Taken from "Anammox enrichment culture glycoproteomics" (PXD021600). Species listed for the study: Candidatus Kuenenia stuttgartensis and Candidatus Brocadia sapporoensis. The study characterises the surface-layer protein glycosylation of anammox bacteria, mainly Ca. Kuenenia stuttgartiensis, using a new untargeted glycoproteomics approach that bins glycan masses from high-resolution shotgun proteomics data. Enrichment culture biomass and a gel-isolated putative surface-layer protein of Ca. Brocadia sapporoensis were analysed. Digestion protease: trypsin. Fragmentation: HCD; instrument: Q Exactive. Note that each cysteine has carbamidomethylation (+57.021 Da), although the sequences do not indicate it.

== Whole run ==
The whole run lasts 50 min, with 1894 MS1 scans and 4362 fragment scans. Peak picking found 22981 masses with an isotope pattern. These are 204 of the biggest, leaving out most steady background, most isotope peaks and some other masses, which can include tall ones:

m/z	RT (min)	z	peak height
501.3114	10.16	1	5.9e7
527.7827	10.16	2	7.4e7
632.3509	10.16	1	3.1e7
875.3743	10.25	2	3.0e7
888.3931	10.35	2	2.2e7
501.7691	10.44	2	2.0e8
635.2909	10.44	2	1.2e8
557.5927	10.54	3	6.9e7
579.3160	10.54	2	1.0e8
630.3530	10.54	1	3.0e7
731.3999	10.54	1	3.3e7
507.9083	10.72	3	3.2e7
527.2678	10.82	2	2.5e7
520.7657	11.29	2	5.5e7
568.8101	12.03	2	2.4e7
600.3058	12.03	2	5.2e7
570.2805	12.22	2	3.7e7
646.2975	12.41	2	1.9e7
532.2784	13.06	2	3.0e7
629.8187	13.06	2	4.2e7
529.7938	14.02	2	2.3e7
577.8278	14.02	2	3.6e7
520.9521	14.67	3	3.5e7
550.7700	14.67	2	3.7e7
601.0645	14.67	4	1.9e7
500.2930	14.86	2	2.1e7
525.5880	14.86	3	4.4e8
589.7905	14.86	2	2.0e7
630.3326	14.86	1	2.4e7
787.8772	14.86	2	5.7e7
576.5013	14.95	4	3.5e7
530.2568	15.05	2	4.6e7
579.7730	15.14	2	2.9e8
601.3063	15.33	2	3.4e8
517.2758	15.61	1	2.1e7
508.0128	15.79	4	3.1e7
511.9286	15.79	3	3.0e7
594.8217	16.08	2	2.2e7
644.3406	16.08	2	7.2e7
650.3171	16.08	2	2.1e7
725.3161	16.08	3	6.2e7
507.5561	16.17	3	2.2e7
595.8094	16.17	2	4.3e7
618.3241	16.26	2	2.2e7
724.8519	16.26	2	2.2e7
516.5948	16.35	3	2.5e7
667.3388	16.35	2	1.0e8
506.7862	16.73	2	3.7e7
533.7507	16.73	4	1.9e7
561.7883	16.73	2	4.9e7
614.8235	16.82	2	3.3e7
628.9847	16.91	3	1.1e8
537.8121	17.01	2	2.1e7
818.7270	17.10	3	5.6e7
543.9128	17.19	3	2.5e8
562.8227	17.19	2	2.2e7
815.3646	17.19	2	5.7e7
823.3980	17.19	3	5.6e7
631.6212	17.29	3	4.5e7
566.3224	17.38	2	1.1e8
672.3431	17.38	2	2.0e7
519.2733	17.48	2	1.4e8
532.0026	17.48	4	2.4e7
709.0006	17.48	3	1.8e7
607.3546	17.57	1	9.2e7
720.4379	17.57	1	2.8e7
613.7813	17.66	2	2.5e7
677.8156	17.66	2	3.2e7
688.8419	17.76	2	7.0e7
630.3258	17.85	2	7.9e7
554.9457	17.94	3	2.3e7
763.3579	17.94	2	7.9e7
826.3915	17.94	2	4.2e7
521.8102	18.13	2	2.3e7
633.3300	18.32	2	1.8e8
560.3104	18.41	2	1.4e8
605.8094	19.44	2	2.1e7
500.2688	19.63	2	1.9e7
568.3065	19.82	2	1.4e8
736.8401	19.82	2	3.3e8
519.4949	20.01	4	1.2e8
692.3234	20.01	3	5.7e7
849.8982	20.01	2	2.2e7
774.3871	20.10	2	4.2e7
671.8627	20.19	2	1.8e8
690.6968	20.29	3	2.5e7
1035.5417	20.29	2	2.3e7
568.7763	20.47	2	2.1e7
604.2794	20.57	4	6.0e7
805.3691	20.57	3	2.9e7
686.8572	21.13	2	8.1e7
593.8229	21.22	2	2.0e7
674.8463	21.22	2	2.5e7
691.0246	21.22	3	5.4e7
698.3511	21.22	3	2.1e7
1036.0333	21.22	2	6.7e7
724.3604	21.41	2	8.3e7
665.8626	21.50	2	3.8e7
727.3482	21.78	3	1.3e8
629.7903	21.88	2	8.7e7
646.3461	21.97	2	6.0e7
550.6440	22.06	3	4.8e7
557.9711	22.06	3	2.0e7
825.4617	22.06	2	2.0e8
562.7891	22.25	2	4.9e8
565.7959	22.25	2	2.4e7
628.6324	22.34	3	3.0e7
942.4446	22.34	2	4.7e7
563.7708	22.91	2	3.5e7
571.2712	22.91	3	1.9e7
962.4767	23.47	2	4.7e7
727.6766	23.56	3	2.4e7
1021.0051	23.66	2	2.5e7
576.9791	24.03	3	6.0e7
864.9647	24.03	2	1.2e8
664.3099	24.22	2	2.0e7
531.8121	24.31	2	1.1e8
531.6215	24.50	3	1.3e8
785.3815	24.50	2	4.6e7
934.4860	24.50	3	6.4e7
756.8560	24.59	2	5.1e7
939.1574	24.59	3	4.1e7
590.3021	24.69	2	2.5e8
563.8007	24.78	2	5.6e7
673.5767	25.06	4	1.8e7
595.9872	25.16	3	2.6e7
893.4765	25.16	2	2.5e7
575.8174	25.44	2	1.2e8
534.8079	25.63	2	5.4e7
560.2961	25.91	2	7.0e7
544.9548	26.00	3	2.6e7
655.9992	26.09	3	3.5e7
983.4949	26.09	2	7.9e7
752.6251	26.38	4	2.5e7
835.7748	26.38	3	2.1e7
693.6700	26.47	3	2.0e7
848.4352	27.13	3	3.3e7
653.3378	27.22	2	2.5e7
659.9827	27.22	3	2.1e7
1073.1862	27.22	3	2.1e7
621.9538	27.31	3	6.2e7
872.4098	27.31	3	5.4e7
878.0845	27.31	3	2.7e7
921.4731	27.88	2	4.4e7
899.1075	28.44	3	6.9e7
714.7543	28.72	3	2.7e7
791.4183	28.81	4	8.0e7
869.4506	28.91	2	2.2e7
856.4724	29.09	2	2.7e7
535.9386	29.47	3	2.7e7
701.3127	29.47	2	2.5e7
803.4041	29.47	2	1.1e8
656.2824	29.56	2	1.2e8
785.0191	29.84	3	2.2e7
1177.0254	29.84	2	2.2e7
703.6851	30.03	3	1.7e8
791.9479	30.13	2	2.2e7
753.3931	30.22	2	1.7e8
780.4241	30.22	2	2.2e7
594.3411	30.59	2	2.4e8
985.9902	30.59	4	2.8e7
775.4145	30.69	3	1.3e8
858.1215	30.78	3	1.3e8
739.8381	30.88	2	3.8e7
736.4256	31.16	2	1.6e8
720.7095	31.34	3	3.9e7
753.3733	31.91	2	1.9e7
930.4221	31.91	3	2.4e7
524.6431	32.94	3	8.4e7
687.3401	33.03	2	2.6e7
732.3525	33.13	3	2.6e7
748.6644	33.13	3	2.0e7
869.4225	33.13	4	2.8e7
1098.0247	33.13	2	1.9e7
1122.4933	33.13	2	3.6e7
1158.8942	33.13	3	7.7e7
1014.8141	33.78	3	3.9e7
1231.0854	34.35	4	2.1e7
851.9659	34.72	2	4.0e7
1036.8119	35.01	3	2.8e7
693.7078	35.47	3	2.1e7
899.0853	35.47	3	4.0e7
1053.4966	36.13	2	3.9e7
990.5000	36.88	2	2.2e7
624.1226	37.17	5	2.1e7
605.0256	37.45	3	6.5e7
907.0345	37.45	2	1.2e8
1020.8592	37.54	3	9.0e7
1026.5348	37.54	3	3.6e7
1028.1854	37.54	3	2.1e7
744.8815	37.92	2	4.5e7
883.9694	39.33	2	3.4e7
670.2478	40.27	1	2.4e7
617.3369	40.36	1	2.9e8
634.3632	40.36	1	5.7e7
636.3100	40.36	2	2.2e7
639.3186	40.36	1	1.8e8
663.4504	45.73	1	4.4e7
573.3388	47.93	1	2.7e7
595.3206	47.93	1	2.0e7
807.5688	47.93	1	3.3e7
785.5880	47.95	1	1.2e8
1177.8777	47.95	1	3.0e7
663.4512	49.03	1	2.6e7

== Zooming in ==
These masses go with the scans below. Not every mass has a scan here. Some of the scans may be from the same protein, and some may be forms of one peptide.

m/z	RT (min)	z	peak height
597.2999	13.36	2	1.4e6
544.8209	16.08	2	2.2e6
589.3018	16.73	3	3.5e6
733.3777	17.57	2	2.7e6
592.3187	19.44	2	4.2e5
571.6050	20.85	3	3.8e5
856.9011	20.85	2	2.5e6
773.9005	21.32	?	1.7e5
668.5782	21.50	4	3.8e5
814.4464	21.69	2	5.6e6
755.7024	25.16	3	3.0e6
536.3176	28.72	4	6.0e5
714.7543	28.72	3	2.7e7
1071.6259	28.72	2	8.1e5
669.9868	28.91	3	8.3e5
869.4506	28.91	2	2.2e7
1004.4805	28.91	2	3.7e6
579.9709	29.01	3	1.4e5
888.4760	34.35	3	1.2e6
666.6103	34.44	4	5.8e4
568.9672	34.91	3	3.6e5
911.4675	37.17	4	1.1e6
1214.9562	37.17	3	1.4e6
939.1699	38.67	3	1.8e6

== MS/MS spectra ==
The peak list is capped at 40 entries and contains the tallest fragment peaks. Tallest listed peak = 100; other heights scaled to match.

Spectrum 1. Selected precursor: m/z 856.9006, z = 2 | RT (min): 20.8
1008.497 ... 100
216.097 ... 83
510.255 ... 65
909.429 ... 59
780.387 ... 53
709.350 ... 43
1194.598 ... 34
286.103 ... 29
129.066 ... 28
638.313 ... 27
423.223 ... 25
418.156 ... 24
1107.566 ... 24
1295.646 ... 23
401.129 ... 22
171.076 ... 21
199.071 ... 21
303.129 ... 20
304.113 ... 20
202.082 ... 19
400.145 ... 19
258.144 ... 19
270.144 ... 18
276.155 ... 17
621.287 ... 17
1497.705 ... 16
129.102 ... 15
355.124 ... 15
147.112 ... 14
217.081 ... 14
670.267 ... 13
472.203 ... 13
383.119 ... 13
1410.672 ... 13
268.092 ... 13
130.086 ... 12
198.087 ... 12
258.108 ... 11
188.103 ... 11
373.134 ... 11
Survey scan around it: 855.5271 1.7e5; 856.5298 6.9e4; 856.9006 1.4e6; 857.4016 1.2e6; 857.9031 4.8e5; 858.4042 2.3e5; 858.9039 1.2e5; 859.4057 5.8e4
Labelled peaks: 129.102 = y1-H2O, 130.086 = y1-NH3, 147.112 = y1, 188.103 = a2, 198.087 = b2-H2O, 199.071 = b2-NH3, 202.082 = int(NS), 216.097 = b2, 217.081 = int(DT), 258.144 = y2-H2O, 276.155 = y2, 286.103 = b3-NH3, 303.129 = b3, 304.113 = int(SDT), 400.145 = b4-H2O, 401.129 = b4-NH3, 418.156 = b4, 423.223 = y3, 510.255 = y4, 621.287 = y5-NH3, 638.313 = y5, 709.350 = y6, 780.387 = y7, 909.429 = y8, 1008.497 = y9, 1107.566 = y10, 1194.598 = y11, 1295.646 = y12, 1410.672 = y13, 1497.705 = y14
Proposed peptide: TNSDTSVVEAAQSFEK - secure, 99%

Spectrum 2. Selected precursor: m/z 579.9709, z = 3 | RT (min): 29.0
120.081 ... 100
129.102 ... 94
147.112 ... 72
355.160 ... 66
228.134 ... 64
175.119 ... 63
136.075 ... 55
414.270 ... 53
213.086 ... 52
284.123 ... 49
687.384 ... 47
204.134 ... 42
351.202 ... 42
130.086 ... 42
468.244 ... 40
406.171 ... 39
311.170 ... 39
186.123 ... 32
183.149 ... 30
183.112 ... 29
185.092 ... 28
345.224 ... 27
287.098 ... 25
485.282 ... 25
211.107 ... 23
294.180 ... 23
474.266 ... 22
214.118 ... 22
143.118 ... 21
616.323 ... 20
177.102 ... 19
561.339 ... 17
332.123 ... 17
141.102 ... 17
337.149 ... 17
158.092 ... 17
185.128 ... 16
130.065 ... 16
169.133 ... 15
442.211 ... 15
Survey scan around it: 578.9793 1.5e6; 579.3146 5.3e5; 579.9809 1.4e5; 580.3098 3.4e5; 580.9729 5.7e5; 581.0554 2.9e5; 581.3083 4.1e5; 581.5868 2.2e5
Labelled peaks: 120.081 = F immonium, 129.102 = y1-H2O, 130.086 = y1-NH3, 136.075 = Y immonium, 147.112 = y1, 228.134 = int(GIG), 311.170 = int(PVN), 406.171 = int(GGYQ), 442.211 = int(PVNM), 687.384 = y6
Proposed peptide: SGGYQGIGFAIPVNMVK - uncertain, 60%; alternatively none of these - uncertain, 40%

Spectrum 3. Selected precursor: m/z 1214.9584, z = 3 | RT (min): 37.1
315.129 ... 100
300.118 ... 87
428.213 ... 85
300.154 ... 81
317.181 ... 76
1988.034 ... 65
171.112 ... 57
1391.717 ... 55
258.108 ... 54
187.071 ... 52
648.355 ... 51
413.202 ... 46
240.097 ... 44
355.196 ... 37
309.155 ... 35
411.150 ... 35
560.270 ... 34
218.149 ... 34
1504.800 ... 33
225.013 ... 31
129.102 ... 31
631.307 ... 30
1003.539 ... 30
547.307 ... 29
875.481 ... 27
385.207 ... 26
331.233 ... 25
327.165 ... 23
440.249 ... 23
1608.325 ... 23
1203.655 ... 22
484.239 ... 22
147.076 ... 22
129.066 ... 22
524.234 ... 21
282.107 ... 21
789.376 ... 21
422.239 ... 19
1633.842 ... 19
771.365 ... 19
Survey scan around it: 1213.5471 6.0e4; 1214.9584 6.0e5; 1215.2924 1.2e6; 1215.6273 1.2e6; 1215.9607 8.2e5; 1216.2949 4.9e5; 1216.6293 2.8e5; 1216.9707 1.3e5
Labelled peaks: 129.066 = int(AG), 129.102 = y1-H2O, 171.112 = b2, 187.071 = int(GE), 218.149 = y2, 240.097 = int(EQ-H2O), 258.108 = int(EQ), 282.107 = int(PSD-H2O), 300.118 = int(PSD), 300.154 = b3, 315.129 = int(GEQ), 327.165 = int(ASAP), 331.233 = y3, 355.196 = int(PEK), 413.202 = int(PSDL), 428.213 = b4, 440.249 = int(PAGTL), 484.239 = int(PEKE), 547.307 = y5, 560.270 = int(PSDLF), 631.307 = int(PSDLFA), 648.355 = y6, 875.481 = y8, 1003.539 = y9, 1203.655 = y11, 1391.717 = y13, 1504.800 = y14, 1608.325 = y31^2, 1633.842 = y15, 1988.034 = y18
Proposed peptide: IGEQPSDLFASAPAGTLPEKELGMTVQNITSEIAK - probable, 90%

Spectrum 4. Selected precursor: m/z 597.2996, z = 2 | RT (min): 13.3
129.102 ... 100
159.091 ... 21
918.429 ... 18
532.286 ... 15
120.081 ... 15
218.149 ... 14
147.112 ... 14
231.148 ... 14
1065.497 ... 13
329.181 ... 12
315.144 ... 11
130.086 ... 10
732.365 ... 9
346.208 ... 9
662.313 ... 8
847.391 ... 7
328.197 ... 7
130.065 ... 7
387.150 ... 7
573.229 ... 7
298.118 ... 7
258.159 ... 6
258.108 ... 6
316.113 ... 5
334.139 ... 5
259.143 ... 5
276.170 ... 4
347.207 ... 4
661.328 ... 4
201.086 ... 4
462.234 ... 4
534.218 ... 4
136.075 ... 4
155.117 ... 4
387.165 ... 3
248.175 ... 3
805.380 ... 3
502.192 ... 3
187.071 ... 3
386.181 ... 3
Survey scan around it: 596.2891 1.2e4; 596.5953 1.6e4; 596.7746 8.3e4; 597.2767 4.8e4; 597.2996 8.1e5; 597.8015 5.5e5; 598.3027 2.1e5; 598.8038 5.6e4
Labelled peaks: 120.081 = F immonium, 129.102 = y1-H2O, 130.086 = y1-NH3, 147.112 = y1, 159.091 = W immonium, 187.071 = int(AD), 201.086 = int(AE), 218.149 = y2, 248.175 = a2, 258.108 = int(ADA), 258.159 = b2-H2O, 259.143 = b2-NH3, 276.170 = b2, 315.144 = int(WQ), 316.113 = int(DAE), 328.197 = y3-H2O, 329.181 = y3-NH3, 334.139 = int(FAD), 346.208 = y3, 347.207 = b3, 386.181 = int(WQA), 387.150 = int(ADAE), 387.165 = int(AEW), 462.234 = b4, 502.192 = int(DAEW), 532.286 = y4, 661.328 = y5, 662.313 = b6, 732.365 = y6, 847.391 = y7, 918.429 = y8, 1065.497 = y9
Proposed peptide: KFADAEWQAK - secure, 99%

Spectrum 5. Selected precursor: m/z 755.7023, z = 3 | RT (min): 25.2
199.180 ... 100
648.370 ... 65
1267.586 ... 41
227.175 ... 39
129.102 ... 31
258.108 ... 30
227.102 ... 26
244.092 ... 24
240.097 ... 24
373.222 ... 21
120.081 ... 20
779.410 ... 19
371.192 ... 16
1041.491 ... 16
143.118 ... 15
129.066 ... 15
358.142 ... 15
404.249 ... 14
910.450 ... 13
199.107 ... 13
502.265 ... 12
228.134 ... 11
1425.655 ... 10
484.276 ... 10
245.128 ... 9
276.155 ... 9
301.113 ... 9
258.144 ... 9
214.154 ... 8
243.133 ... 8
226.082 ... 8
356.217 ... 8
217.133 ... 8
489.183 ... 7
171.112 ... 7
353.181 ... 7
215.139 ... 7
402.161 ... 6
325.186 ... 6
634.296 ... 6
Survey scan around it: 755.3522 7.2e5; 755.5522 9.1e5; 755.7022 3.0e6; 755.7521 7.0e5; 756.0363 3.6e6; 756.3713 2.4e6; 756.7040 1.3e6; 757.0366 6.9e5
Labelled peaks: 120.081 = F immonium, 129.102 = y1-H2O, 171.112 = int(TP-CO), 199.107 = int(TP), 199.180 = a2, 215.139 = int(IE-CO), 217.133 = int(PF-CO), 226.082 = int(NE-H2O), 227.102 = int(PE), 227.175 = b2, 228.134 = int(IN), 240.097 = int(EQ-H2O), 243.133 = int(IE), 244.092 = int(NE), 245.128 = int(PF), 258.108 = int(EQ), 258.144 = y2-H2O, 276.155 = y2, 301.113 = int(NEG), 353.181 = int(IEQ-H2O), 356.217 = b3, 358.142 = int(PEM), 371.192 = int(IEQ), 373.222 = int(PFK), 402.161 = int(NEGT), 404.249 = y3, 484.276 = b4, 489.183 = int(PEMM), 502.265 = int(PFKE), 634.296 = y10^2, 648.370 = y5, 779.410 = y6, 910.450 = y7, 1041.491 = y8, 1267.586 = y10, 1425.655 = y12
Proposed peptide: IIEQINEGTPEMMMPFKEK - secure, 99%

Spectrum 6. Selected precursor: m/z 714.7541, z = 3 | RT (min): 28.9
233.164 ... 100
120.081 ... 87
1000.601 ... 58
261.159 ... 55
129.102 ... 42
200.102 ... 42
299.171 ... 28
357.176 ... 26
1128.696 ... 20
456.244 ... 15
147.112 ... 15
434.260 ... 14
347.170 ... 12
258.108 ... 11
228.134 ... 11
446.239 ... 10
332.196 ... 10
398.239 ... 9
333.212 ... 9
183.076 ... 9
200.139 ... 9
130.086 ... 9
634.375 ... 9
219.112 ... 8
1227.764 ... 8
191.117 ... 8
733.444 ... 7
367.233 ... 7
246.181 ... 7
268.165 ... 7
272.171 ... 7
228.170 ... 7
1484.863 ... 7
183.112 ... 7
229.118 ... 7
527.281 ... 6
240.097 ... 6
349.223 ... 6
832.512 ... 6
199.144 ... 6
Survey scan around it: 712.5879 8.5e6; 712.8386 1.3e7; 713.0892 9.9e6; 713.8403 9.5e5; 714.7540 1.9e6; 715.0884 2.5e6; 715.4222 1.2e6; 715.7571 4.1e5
Labelled peaks: 120.081 = F immonium, 129.102 = y1-H2O, 130.086 = y1-NH3, 147.112 = y1, 191.117 = int(FA-CO), 199.144 = int(VV), 200.102 = int(AQ), 200.139 = int(QV-CO), 219.112 = int(FA), 228.134 = int(QV), 228.170 = y2-H2O, 229.118 = int(VE), 233.164 = a2, 240.097 = int(EQ-H2O), 246.181 = y2, 258.108 = int(EQ), 261.159 = b2, 268.165 = int(PAV), 299.171 = int(AQV), 332.196 = b3, 333.212 = y3, 347.170 = int(FAQ), 357.176 = int(VEQ), 367.233 = int(PAVV), 398.239 = int(AQVV), 434.260 = y4, 446.239 = int(FAQV), 456.244 = int(QVVE), 634.375 = y6, 733.444 = y7, 832.512 = y8, 1000.601 = y10, 1128.696 = y11, 1227.764 = y12, 1484.863 = y14
Proposed peptide: IFAQVVEQVKPAVVSITSVK - secure, 99%

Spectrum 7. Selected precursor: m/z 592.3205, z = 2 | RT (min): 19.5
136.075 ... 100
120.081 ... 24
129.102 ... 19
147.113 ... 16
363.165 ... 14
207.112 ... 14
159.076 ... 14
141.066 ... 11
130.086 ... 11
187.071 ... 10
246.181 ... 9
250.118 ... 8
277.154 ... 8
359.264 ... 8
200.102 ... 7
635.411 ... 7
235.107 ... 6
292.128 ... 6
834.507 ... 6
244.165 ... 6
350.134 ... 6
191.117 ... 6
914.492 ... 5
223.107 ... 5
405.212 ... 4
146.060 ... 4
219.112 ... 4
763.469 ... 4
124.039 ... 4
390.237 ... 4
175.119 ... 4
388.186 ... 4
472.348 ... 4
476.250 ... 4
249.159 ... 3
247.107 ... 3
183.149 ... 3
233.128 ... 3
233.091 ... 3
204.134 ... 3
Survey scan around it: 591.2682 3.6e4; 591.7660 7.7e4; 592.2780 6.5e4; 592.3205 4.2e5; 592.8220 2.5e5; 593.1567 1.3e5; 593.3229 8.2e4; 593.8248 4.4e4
Labelled peaks: 129.102 = y1-H2O, 130.086 = y1-NH3, 136.075 = Y immonium, 147.113 = y1, 159.076 = a2, 187.071 = b2, 200.102 = int(AQ), 207.112 = int(YA-CO), 235.107 = int(YA), 246.181 = y2, 249.159 = int(YI-CO), 277.154 = int(YI), 292.128 = int(QY), 350.134 = b3, 359.264 = y3, 363.165 = int(YAQ), 390.237 = int(YII), 405.212 = int(QYI), 472.348 = y4, 476.250 = int(AQYI), 635.411 = y5, 763.469 = y6, 834.507 = y7
Proposed peptide: GEYAQYIIVK - secure, 99%

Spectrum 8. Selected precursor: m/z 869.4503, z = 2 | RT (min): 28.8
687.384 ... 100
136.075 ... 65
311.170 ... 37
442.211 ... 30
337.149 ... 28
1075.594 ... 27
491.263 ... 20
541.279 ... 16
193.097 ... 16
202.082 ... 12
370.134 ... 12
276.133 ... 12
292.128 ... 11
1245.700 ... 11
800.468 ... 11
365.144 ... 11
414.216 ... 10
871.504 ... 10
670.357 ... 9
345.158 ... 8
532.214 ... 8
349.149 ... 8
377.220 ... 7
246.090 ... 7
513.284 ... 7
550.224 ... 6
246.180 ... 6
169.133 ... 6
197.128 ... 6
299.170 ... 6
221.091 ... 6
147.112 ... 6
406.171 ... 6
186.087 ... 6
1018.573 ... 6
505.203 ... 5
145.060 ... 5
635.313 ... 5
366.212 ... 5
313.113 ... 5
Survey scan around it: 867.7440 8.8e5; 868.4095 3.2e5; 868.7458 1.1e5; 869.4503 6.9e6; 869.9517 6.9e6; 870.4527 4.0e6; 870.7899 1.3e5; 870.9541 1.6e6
Labelled peaks: 136.075 = Y immonium, 145.060 = b2, 147.112 = y1, 169.133 = int(PV-CO), 186.087 = int(QG), 193.097 = int(GY-CO), 197.128 = int(PV), 202.082 = b3, 221.091 = int(GY), 246.090 = int(NM), 246.180 = y2, 276.133 = int(GFA), 292.128 = int(YQ), 299.170 = int(QGI), 311.170 = int(PVN), 337.149 = a4, 345.158 = int(VNM), 349.149 = int(GYQ), 365.144 = b4, 377.220 = y3, 406.171 = int(GGYQ), 442.211 = int(PVNM), 491.263 = y4, 532.214 = b6-H2O, 541.279 = int(PVNMV), 550.224 = b6, 670.357 = y6-NH3, 687.384 = y6, 800.468 = y7, 871.504 = y8, 1018.573 = y9, 1075.594 = y10, 1245.700 = y12
Proposed peptide: SGGYQGIGFAIPVNMVK - secure, 99%

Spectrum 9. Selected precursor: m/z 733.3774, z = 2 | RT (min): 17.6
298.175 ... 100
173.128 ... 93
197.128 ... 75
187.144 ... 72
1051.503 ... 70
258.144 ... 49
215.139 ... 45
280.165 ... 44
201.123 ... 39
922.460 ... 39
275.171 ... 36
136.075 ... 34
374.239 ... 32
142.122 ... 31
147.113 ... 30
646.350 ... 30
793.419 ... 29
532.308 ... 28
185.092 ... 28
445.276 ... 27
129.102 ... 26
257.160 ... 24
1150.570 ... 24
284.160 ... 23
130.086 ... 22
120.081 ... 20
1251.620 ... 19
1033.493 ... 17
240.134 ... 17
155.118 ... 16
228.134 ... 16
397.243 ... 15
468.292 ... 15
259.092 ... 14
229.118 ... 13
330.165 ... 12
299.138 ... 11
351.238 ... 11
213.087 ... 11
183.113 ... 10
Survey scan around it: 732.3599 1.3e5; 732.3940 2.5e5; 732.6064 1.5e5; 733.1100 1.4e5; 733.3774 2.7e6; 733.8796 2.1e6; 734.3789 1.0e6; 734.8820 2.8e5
Labelled peaks: 120.081 = F immonium, 129.102 = y1-H2O, 130.086 = y1-NH3, 147.113 = y1, 173.128 = int(TV-CO), 183.113 = int(TV-H2O), 187.144 = a2, 197.128 = b2-H2O, 201.123 = int(TV), 215.139 = b2, 228.134 = int(VQ), 229.118 = int(VE), 257.160 = y2-H2O, 258.144 = y2-NH3, 259.092 = int(EE), 275.171 = y2, 298.175 = b3-H2O, 330.165 = int(TVE), 374.239 = y3, 397.243 = b4-H2O, 445.276 = y4, 532.308 = y5, 646.350 = y6, 793.419 = y7, 922.460 = y8, 1033.493 = y9-H2O, 1051.503 = y9, 1150.570 = y10, 1251.620 = y11
Proposed peptide: ITTVEEFNSAVQK - secure, 99%

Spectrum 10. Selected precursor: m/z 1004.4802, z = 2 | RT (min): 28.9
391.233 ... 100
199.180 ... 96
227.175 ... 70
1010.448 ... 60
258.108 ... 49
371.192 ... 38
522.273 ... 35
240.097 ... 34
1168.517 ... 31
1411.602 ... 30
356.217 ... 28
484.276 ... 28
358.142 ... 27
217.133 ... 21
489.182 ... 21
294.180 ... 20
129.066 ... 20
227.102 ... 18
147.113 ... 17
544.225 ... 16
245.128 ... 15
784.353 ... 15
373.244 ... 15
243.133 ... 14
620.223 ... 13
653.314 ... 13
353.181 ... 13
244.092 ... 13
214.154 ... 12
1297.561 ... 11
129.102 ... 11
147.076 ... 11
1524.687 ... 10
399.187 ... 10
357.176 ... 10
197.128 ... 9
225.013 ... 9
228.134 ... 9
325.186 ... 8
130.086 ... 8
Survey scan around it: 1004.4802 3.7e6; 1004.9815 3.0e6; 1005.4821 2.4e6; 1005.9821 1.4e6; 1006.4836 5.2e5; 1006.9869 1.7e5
Compared with scan 5, the neutral mass is about 257.14 Da lighter. Shared peaks include scan 5's b2, b3 and b4. Shifted by that mass: scan 5's y3 to 147.113 (y1 here), y5 to 391.233 (y3 here), y6 to 522.273 (y4 here), y7 to 653.314 (y5 here), y8 to 784.353 (y6 here).
Labelled peaks: 129.102 = y1-H2O, 130.086 = y1-NH3, 147.113 = y1, 199.180 = a2, 217.133 = int(PF-CO), 227.102 = int(PE), 227.175 = b2, 228.134 = int(IN), 240.097 = int(EQ-H2O), 243.133 = int(IE), 244.092 = int(NE), 245.128 = int(PF), 258.108 = int(EQ), 294.180 = y2, 353.181 = int(IEQ-H2O), 356.217 = b3, 357.176 = int(INE), 358.142 = int(PEM), 371.192 = int(IEQ), 391.233 = y3, 484.276 = b4, 489.182 = int(PEMM), 522.273 = y4, 620.223 = int(PEMMM), 653.314 = y5, 784.353 = y6, 1010.448 = y8, 1168.517 = y10, 1297.561 = y11, 1411.602 = y12, 1524.687 = y13
Proposed peptide: IIEQINEGTPEMMMPFK - secure, 99%

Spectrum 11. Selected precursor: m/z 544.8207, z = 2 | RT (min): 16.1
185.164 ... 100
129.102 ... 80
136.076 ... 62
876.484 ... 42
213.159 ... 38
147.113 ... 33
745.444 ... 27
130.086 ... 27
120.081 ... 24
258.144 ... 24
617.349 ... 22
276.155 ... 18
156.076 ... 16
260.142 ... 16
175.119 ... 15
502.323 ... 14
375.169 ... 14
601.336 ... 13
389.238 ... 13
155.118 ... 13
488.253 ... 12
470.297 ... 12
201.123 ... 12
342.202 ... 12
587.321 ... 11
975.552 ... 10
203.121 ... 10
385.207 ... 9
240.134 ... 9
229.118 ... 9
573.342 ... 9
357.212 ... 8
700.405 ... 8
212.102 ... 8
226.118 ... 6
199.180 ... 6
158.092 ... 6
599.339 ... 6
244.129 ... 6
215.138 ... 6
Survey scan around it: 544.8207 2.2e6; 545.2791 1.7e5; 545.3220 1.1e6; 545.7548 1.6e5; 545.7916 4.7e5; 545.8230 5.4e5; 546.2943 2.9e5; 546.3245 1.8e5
Labelled peaks: 129.102 = y1-H2O, 130.086 = y1-NH3, 147.113 = y1, 185.164 = a2, 201.123 = int(DL-CO), 213.159 = b2, 229.118 = int(DL), 244.129 = int(KD), 258.144 = y2-H2O, 260.142 = int(MK), 276.155 = y2, 342.202 = int(DLI), 357.212 = int(KDL), 375.169 = int(MKD), 389.238 = y3, 470.297 = int(KDLI), 488.253 = int(MKDL), 502.323 = y4, 587.321 = b5, 599.339 = y5-H2O, 617.349 = y5, 700.405 = b6, 745.444 = y6, 876.484 = y7, 975.552 = y8
Proposed peptide: IVMKDLIEK - secure, 99%

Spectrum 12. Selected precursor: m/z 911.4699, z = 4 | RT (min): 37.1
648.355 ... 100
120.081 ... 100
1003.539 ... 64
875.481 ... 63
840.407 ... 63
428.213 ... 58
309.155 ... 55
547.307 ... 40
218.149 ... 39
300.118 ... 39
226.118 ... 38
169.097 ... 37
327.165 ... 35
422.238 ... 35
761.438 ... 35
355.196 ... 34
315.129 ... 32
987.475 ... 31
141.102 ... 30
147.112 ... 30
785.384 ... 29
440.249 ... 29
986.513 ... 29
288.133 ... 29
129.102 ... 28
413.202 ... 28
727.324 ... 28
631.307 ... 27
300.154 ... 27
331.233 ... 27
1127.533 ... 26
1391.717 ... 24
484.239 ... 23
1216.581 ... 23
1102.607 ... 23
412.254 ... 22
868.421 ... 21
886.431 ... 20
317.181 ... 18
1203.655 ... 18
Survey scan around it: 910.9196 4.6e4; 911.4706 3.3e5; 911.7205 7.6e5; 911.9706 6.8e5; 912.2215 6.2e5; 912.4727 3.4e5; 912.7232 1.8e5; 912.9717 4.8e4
The same neutral mass as scan 3, at another charge and at about the same time. Shared peaks include scan 3's y2, y3, y5, y6, y8, y9, y11 and y13.
Labelled peaks: 120.081 = F immonium, 129.102 = y1-H2O, 141.102 = int(AP-CO), 147.112 = y1, 169.097 = int(AP), 218.149 = y2, 226.118 = int(QP), 300.118 = int(PSD), 300.154 = b3, 315.129 = int(GEQ), 327.165 = int(ASAP), 331.233 = y3, 355.196 = int(PEK), 413.202 = int(PSDL), 428.213 = b4, 440.249 = int(PAGTL), 484.239 = int(PEKE), 547.307 = y5, 631.307 = int(PSDLFA), 648.355 = y6, 727.324 = b7, 761.438 = y7, 840.407 = b8, 875.481 = y8, 986.513 = y9-NH3, 987.475 = b9, 1003.539 = y9, 1102.607 = y10, 1127.533 = b11-H2O, 1203.655 = y11, 1216.581 = b12, 1391.717 = y13
Proposed peptide: IGEQPSDLFASAPAGTLPEKELGMTVQNITSEIAK - secure, 99%

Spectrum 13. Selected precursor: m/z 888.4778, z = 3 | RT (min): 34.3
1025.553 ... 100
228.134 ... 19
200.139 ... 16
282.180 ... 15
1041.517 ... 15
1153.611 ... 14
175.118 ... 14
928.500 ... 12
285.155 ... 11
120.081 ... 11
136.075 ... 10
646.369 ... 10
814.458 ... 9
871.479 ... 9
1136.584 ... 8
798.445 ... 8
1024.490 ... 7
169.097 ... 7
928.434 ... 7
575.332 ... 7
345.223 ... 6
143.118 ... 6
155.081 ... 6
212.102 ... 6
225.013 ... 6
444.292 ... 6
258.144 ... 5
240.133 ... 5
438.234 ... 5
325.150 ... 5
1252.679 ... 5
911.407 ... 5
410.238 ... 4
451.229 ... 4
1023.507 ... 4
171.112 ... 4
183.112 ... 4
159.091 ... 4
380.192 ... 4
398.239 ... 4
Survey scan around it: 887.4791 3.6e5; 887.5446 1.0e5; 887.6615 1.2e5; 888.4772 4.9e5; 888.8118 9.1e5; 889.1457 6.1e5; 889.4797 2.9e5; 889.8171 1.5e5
Labelled peaks: 143.118 = int(LG-CO), 155.081 = int(PG), 169.097 = int(PA), 171.112 = int(LG), 175.118 = y1, 200.139 = a2, 212.102 = int(PGG), 228.134 = b2, 240.133 = int(PAA), 258.144 = int(VSA), 285.155 = b3, 345.223 = y3, 380.192 = int(PGGPA), 398.239 = b4, 444.292 = y4, 451.229 = int(PGGPAA), 575.332 = y5, 646.369 = y6, 814.458 = y8, 871.479 = y9, 911.407 = b9-NH3, 928.434 = b9, 928.500 = y10, 1023.507 = b10-H2O, 1024.490 = b10-NH3, 1025.553 = y11, 1041.517 = b10, 1136.584 = b11-H2O, 1153.611 = y12, 1252.679 = y13
Proposed peptide: NLGLENETGIIVSAVQPGGPAAMVGIR - secure, 99%

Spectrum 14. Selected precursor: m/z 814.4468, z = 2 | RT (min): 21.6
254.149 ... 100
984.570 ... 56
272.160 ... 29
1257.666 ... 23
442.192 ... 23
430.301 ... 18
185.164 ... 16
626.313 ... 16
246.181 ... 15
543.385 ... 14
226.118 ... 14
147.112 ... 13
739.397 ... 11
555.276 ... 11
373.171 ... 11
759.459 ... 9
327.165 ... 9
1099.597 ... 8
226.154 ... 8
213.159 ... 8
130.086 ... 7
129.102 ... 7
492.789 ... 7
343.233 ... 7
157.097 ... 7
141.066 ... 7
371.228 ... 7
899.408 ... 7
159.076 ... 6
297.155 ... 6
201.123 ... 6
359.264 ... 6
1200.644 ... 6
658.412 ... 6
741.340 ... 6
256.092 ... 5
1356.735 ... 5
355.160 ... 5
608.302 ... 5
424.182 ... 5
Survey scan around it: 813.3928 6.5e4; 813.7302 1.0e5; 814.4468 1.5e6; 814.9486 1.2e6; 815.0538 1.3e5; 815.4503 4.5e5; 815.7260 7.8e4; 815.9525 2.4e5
Labelled peaks: 129.102 = y1-H2O, 130.086 = y1-NH3, 141.066 = b2-H2O, 147.112 = y1, 157.097 = int(VG), 159.076 = b2, 185.164 = int(IV-CO), 213.159 = int(IV), 226.118 = int(PQ), 246.181 = y2, 254.149 = b3-H2O, 272.160 = b3, 327.165 = int(PQT), 343.233 = a4, 359.264 = y3, 371.228 = b4, 373.171 = int(VGTD), 430.301 = y4, 442.192 = int(TDPQ), 492.789 = y9^2, 543.385 = y5, 555.276 = int(PQTDI), 626.313 = b7-H2O, 658.412 = y6, 759.459 = y7, 984.570 = y9, 1099.597 = y10, 1200.644 = y11, 1257.666 = y12, 1356.735 = y13
Proposed peptide: GTIVGTDPQTDIAIVK - secure, 99%

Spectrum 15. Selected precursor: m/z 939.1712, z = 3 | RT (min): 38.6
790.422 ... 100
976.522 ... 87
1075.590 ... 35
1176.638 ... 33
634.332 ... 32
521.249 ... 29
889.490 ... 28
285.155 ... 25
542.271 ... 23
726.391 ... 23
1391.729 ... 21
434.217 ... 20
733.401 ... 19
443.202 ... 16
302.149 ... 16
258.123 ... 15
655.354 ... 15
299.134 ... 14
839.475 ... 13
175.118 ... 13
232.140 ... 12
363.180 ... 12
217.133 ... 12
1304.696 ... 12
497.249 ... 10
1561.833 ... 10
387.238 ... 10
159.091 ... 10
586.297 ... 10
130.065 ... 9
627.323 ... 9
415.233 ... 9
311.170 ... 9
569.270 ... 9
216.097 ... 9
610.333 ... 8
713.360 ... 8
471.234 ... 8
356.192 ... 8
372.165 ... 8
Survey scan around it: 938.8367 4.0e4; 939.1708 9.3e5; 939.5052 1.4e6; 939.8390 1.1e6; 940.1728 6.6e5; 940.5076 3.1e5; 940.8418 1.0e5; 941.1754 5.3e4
Labelled peaks: 159.091 = W immonium, 175.118 = y1, 216.097 = int(SQ), 232.140 = y2, 258.123 = int(WA), 285.155 = b3, 302.149 = int(PFG), 356.192 = int(AIGN), 363.180 = y3, 372.165 = int(GQW), 415.233 = int(PFGL), 434.217 = y4, 443.202 = int(GQWA), 471.234 = b4, 521.249 = y5, 542.271 = b5, 634.332 = y6, 655.354 = b6, 726.391 = b7, 733.401 = y7, 790.422 = y8, 839.475 = b8, 889.490 = y9, 976.522 = y10, 1075.590 = y11, 1176.638 = y12, 1304.696 = y13, 1391.729 = y14, 1561.833 = y16
Proposed peptide: VGQWAIAIGNPFGLSQTVSVGVISAMGR - secure, 99%

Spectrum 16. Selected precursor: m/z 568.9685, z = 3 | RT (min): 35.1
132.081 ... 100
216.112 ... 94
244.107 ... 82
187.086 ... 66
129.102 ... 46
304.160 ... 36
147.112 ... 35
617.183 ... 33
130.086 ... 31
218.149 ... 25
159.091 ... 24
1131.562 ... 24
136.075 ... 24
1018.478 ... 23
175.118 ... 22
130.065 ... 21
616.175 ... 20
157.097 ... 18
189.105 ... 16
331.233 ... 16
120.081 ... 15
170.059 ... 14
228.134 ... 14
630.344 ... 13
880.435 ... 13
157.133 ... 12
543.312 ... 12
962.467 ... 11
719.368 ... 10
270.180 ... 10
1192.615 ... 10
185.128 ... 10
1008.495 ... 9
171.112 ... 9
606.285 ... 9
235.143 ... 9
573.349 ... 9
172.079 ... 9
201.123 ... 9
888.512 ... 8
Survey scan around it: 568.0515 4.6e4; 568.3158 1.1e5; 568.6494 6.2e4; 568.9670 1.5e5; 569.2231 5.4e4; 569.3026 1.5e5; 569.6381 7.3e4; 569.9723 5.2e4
Labelled peaks: 129.102 = y1-H2O, 130.086 = y1-NH3, 147.112 = y1, 159.091 = W immonium, 201.123 = y2-NH3, 216.112 = a2, 218.149 = y2, 228.134 = int(GVA), 244.107 = b2, 270.180 = int(LGV), 331.233 = y3, 543.312 = y5, 630.344 = y6, 880.435 = y8, 962.467 = b9, 1008.495 = y9, 1192.615 = y11
Proposed peptide: GWLGVAIQDISPDLAK + a sodium ion in place of a proton (+21.982 Da) (site open) - probable, 90%

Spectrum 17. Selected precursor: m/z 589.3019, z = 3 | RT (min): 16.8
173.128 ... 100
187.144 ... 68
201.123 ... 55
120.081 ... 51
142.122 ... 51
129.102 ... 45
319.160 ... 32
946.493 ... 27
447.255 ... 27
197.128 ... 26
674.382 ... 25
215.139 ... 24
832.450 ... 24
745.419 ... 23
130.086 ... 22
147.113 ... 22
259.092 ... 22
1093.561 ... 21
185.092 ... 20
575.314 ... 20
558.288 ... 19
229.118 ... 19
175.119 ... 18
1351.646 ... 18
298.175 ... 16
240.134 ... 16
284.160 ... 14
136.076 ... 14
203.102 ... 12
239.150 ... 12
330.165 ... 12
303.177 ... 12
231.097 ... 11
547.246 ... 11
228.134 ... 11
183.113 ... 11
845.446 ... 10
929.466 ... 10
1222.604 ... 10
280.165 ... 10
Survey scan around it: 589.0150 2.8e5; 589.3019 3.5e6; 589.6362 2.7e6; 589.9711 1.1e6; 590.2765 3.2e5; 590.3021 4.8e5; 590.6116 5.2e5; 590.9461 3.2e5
Compared with scan 9, this peptide measures about 300.14 Da heavier. Recurring here: scan 9's b2 and y1. Shifted by that mass: that scan's y2 to 575.314 (y5 here), y3 to 674.382 (y6 here), y4 to 745.419 (y7 here), y5 to 832.450 (y8 here), y6 to 946.493 (y9 here).
Labelled peaks: 120.081 = F immonium, 129.102 = y1-H2O, 130.086 = y1-NH3, 147.113 = y1, 173.128 = int(TV-CO), 183.113 = int(TV-H2O), 185.092 = int(TT-H2O), 187.144 = a2, 197.128 = b2-H2O, 201.123 = int(TV), 203.102 = int(TT), 215.139 = b2, 228.134 = int(VQ), 229.118 = int(VE), 231.097 = int(EE-CO), 259.092 = int(EE), 298.175 = b3-H2O, 319.160 = y3, 330.165 = int(TVE), 447.255 = y4, 558.288 = y5-NH3, 575.314 = y5, 674.382 = y6, 745.419 = y7, 832.450 = y8, 929.466 = y9-NH3, 946.493 = y9, 1093.561 = y10, 1222.604 = y11, 1351.646 = y12
Proposed peptide: ITTVEEFNSAVQKGDK - secure, 99%

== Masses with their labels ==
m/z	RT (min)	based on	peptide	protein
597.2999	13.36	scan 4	KFADAEWQAK	Cytochrome c-552 Ks_3358 (Q30JB5)
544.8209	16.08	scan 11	IVMKDLIEK	degP
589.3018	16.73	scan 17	ITTVEEFNSAVQKGDK	degP
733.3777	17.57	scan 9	ITTVEEFNSAVQK	degP
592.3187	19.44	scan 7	GEYAQYIIVK	degP
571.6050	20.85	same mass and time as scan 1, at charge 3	TNSDTSVVEAAQSFEK	degP
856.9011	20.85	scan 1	TNSDTSVVEAAQSFEK	degP
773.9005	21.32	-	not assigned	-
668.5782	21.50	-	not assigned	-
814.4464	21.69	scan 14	GTIVGTDPQTDIAIVK	degP
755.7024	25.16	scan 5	IIEQINEGTPEMMMPFKEK	Cytochrome c-552 Ks_3358 (Q30JB5)
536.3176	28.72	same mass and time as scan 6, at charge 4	IFAQVVEQVKPAVVSITSVK	degP
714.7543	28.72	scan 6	IFAQVVEQVKPAVVSITSVK	degP
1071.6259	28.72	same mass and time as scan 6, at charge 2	IFAQVVEQVKPAVVSITSVK	degP
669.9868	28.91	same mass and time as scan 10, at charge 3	IIEQINEGTPEMMMPFK	Cytochrome c-552 Ks_3358 (Q30JB5)
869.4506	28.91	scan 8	SGGYQGIGFAIPVNMVK	degP
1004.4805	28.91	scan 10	IIEQINEGTPEMMMPFK	Cytochrome c-552 Ks_3358 (Q30JB5)
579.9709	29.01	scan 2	SGGYQGIGFAIPVNMVK (uncertain)	degP, if the peptide is right
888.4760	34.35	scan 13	NLGLENETGIIVSAVQPGGPAAMVGIR	degP
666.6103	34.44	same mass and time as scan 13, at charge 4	NLGLENETGIIVSAVQPGGPAAMVGIR	degP
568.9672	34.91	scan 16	GWLGVAIQDISPDLAK with a sodium ion in place of a proton (+21.982 Da); the site is not settled	degP
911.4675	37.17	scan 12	IGEQPSDLFASAPAGTLPEKELGMTVQNITSEIAK	degP
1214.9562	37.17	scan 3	IGEQPSDLFASAPAGTLPEKELGMTVQNITSEIAK	degP
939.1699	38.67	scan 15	VGQWAIAIGNPFGLSQTVSVGVISAMGR	degP

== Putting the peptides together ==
- Scans 1, 3, 6, 7, 8, 9, 11, 12, 13, 14, 15, 16 and 17: 12 peptides of Probable periplasmic serine endoprotease DegP-like (degP, Q1Q2D9, Kuenenia stuttgartiensis). These scans cover residues 38-73, 171-186, 205-232, 277-302, 308-323, 399-460, 473-488 and 499-508 of its 512 residues. Scan 2 may belong here too.
- Scans 4, 5 and 10: 3 peptides of Cytochrome c-552 Ks_3358 (kustc0563, Q30JB5, Kuenenia stuttgartiensis). These scans cover residues 64-73 and 79-97 of its 115 residues.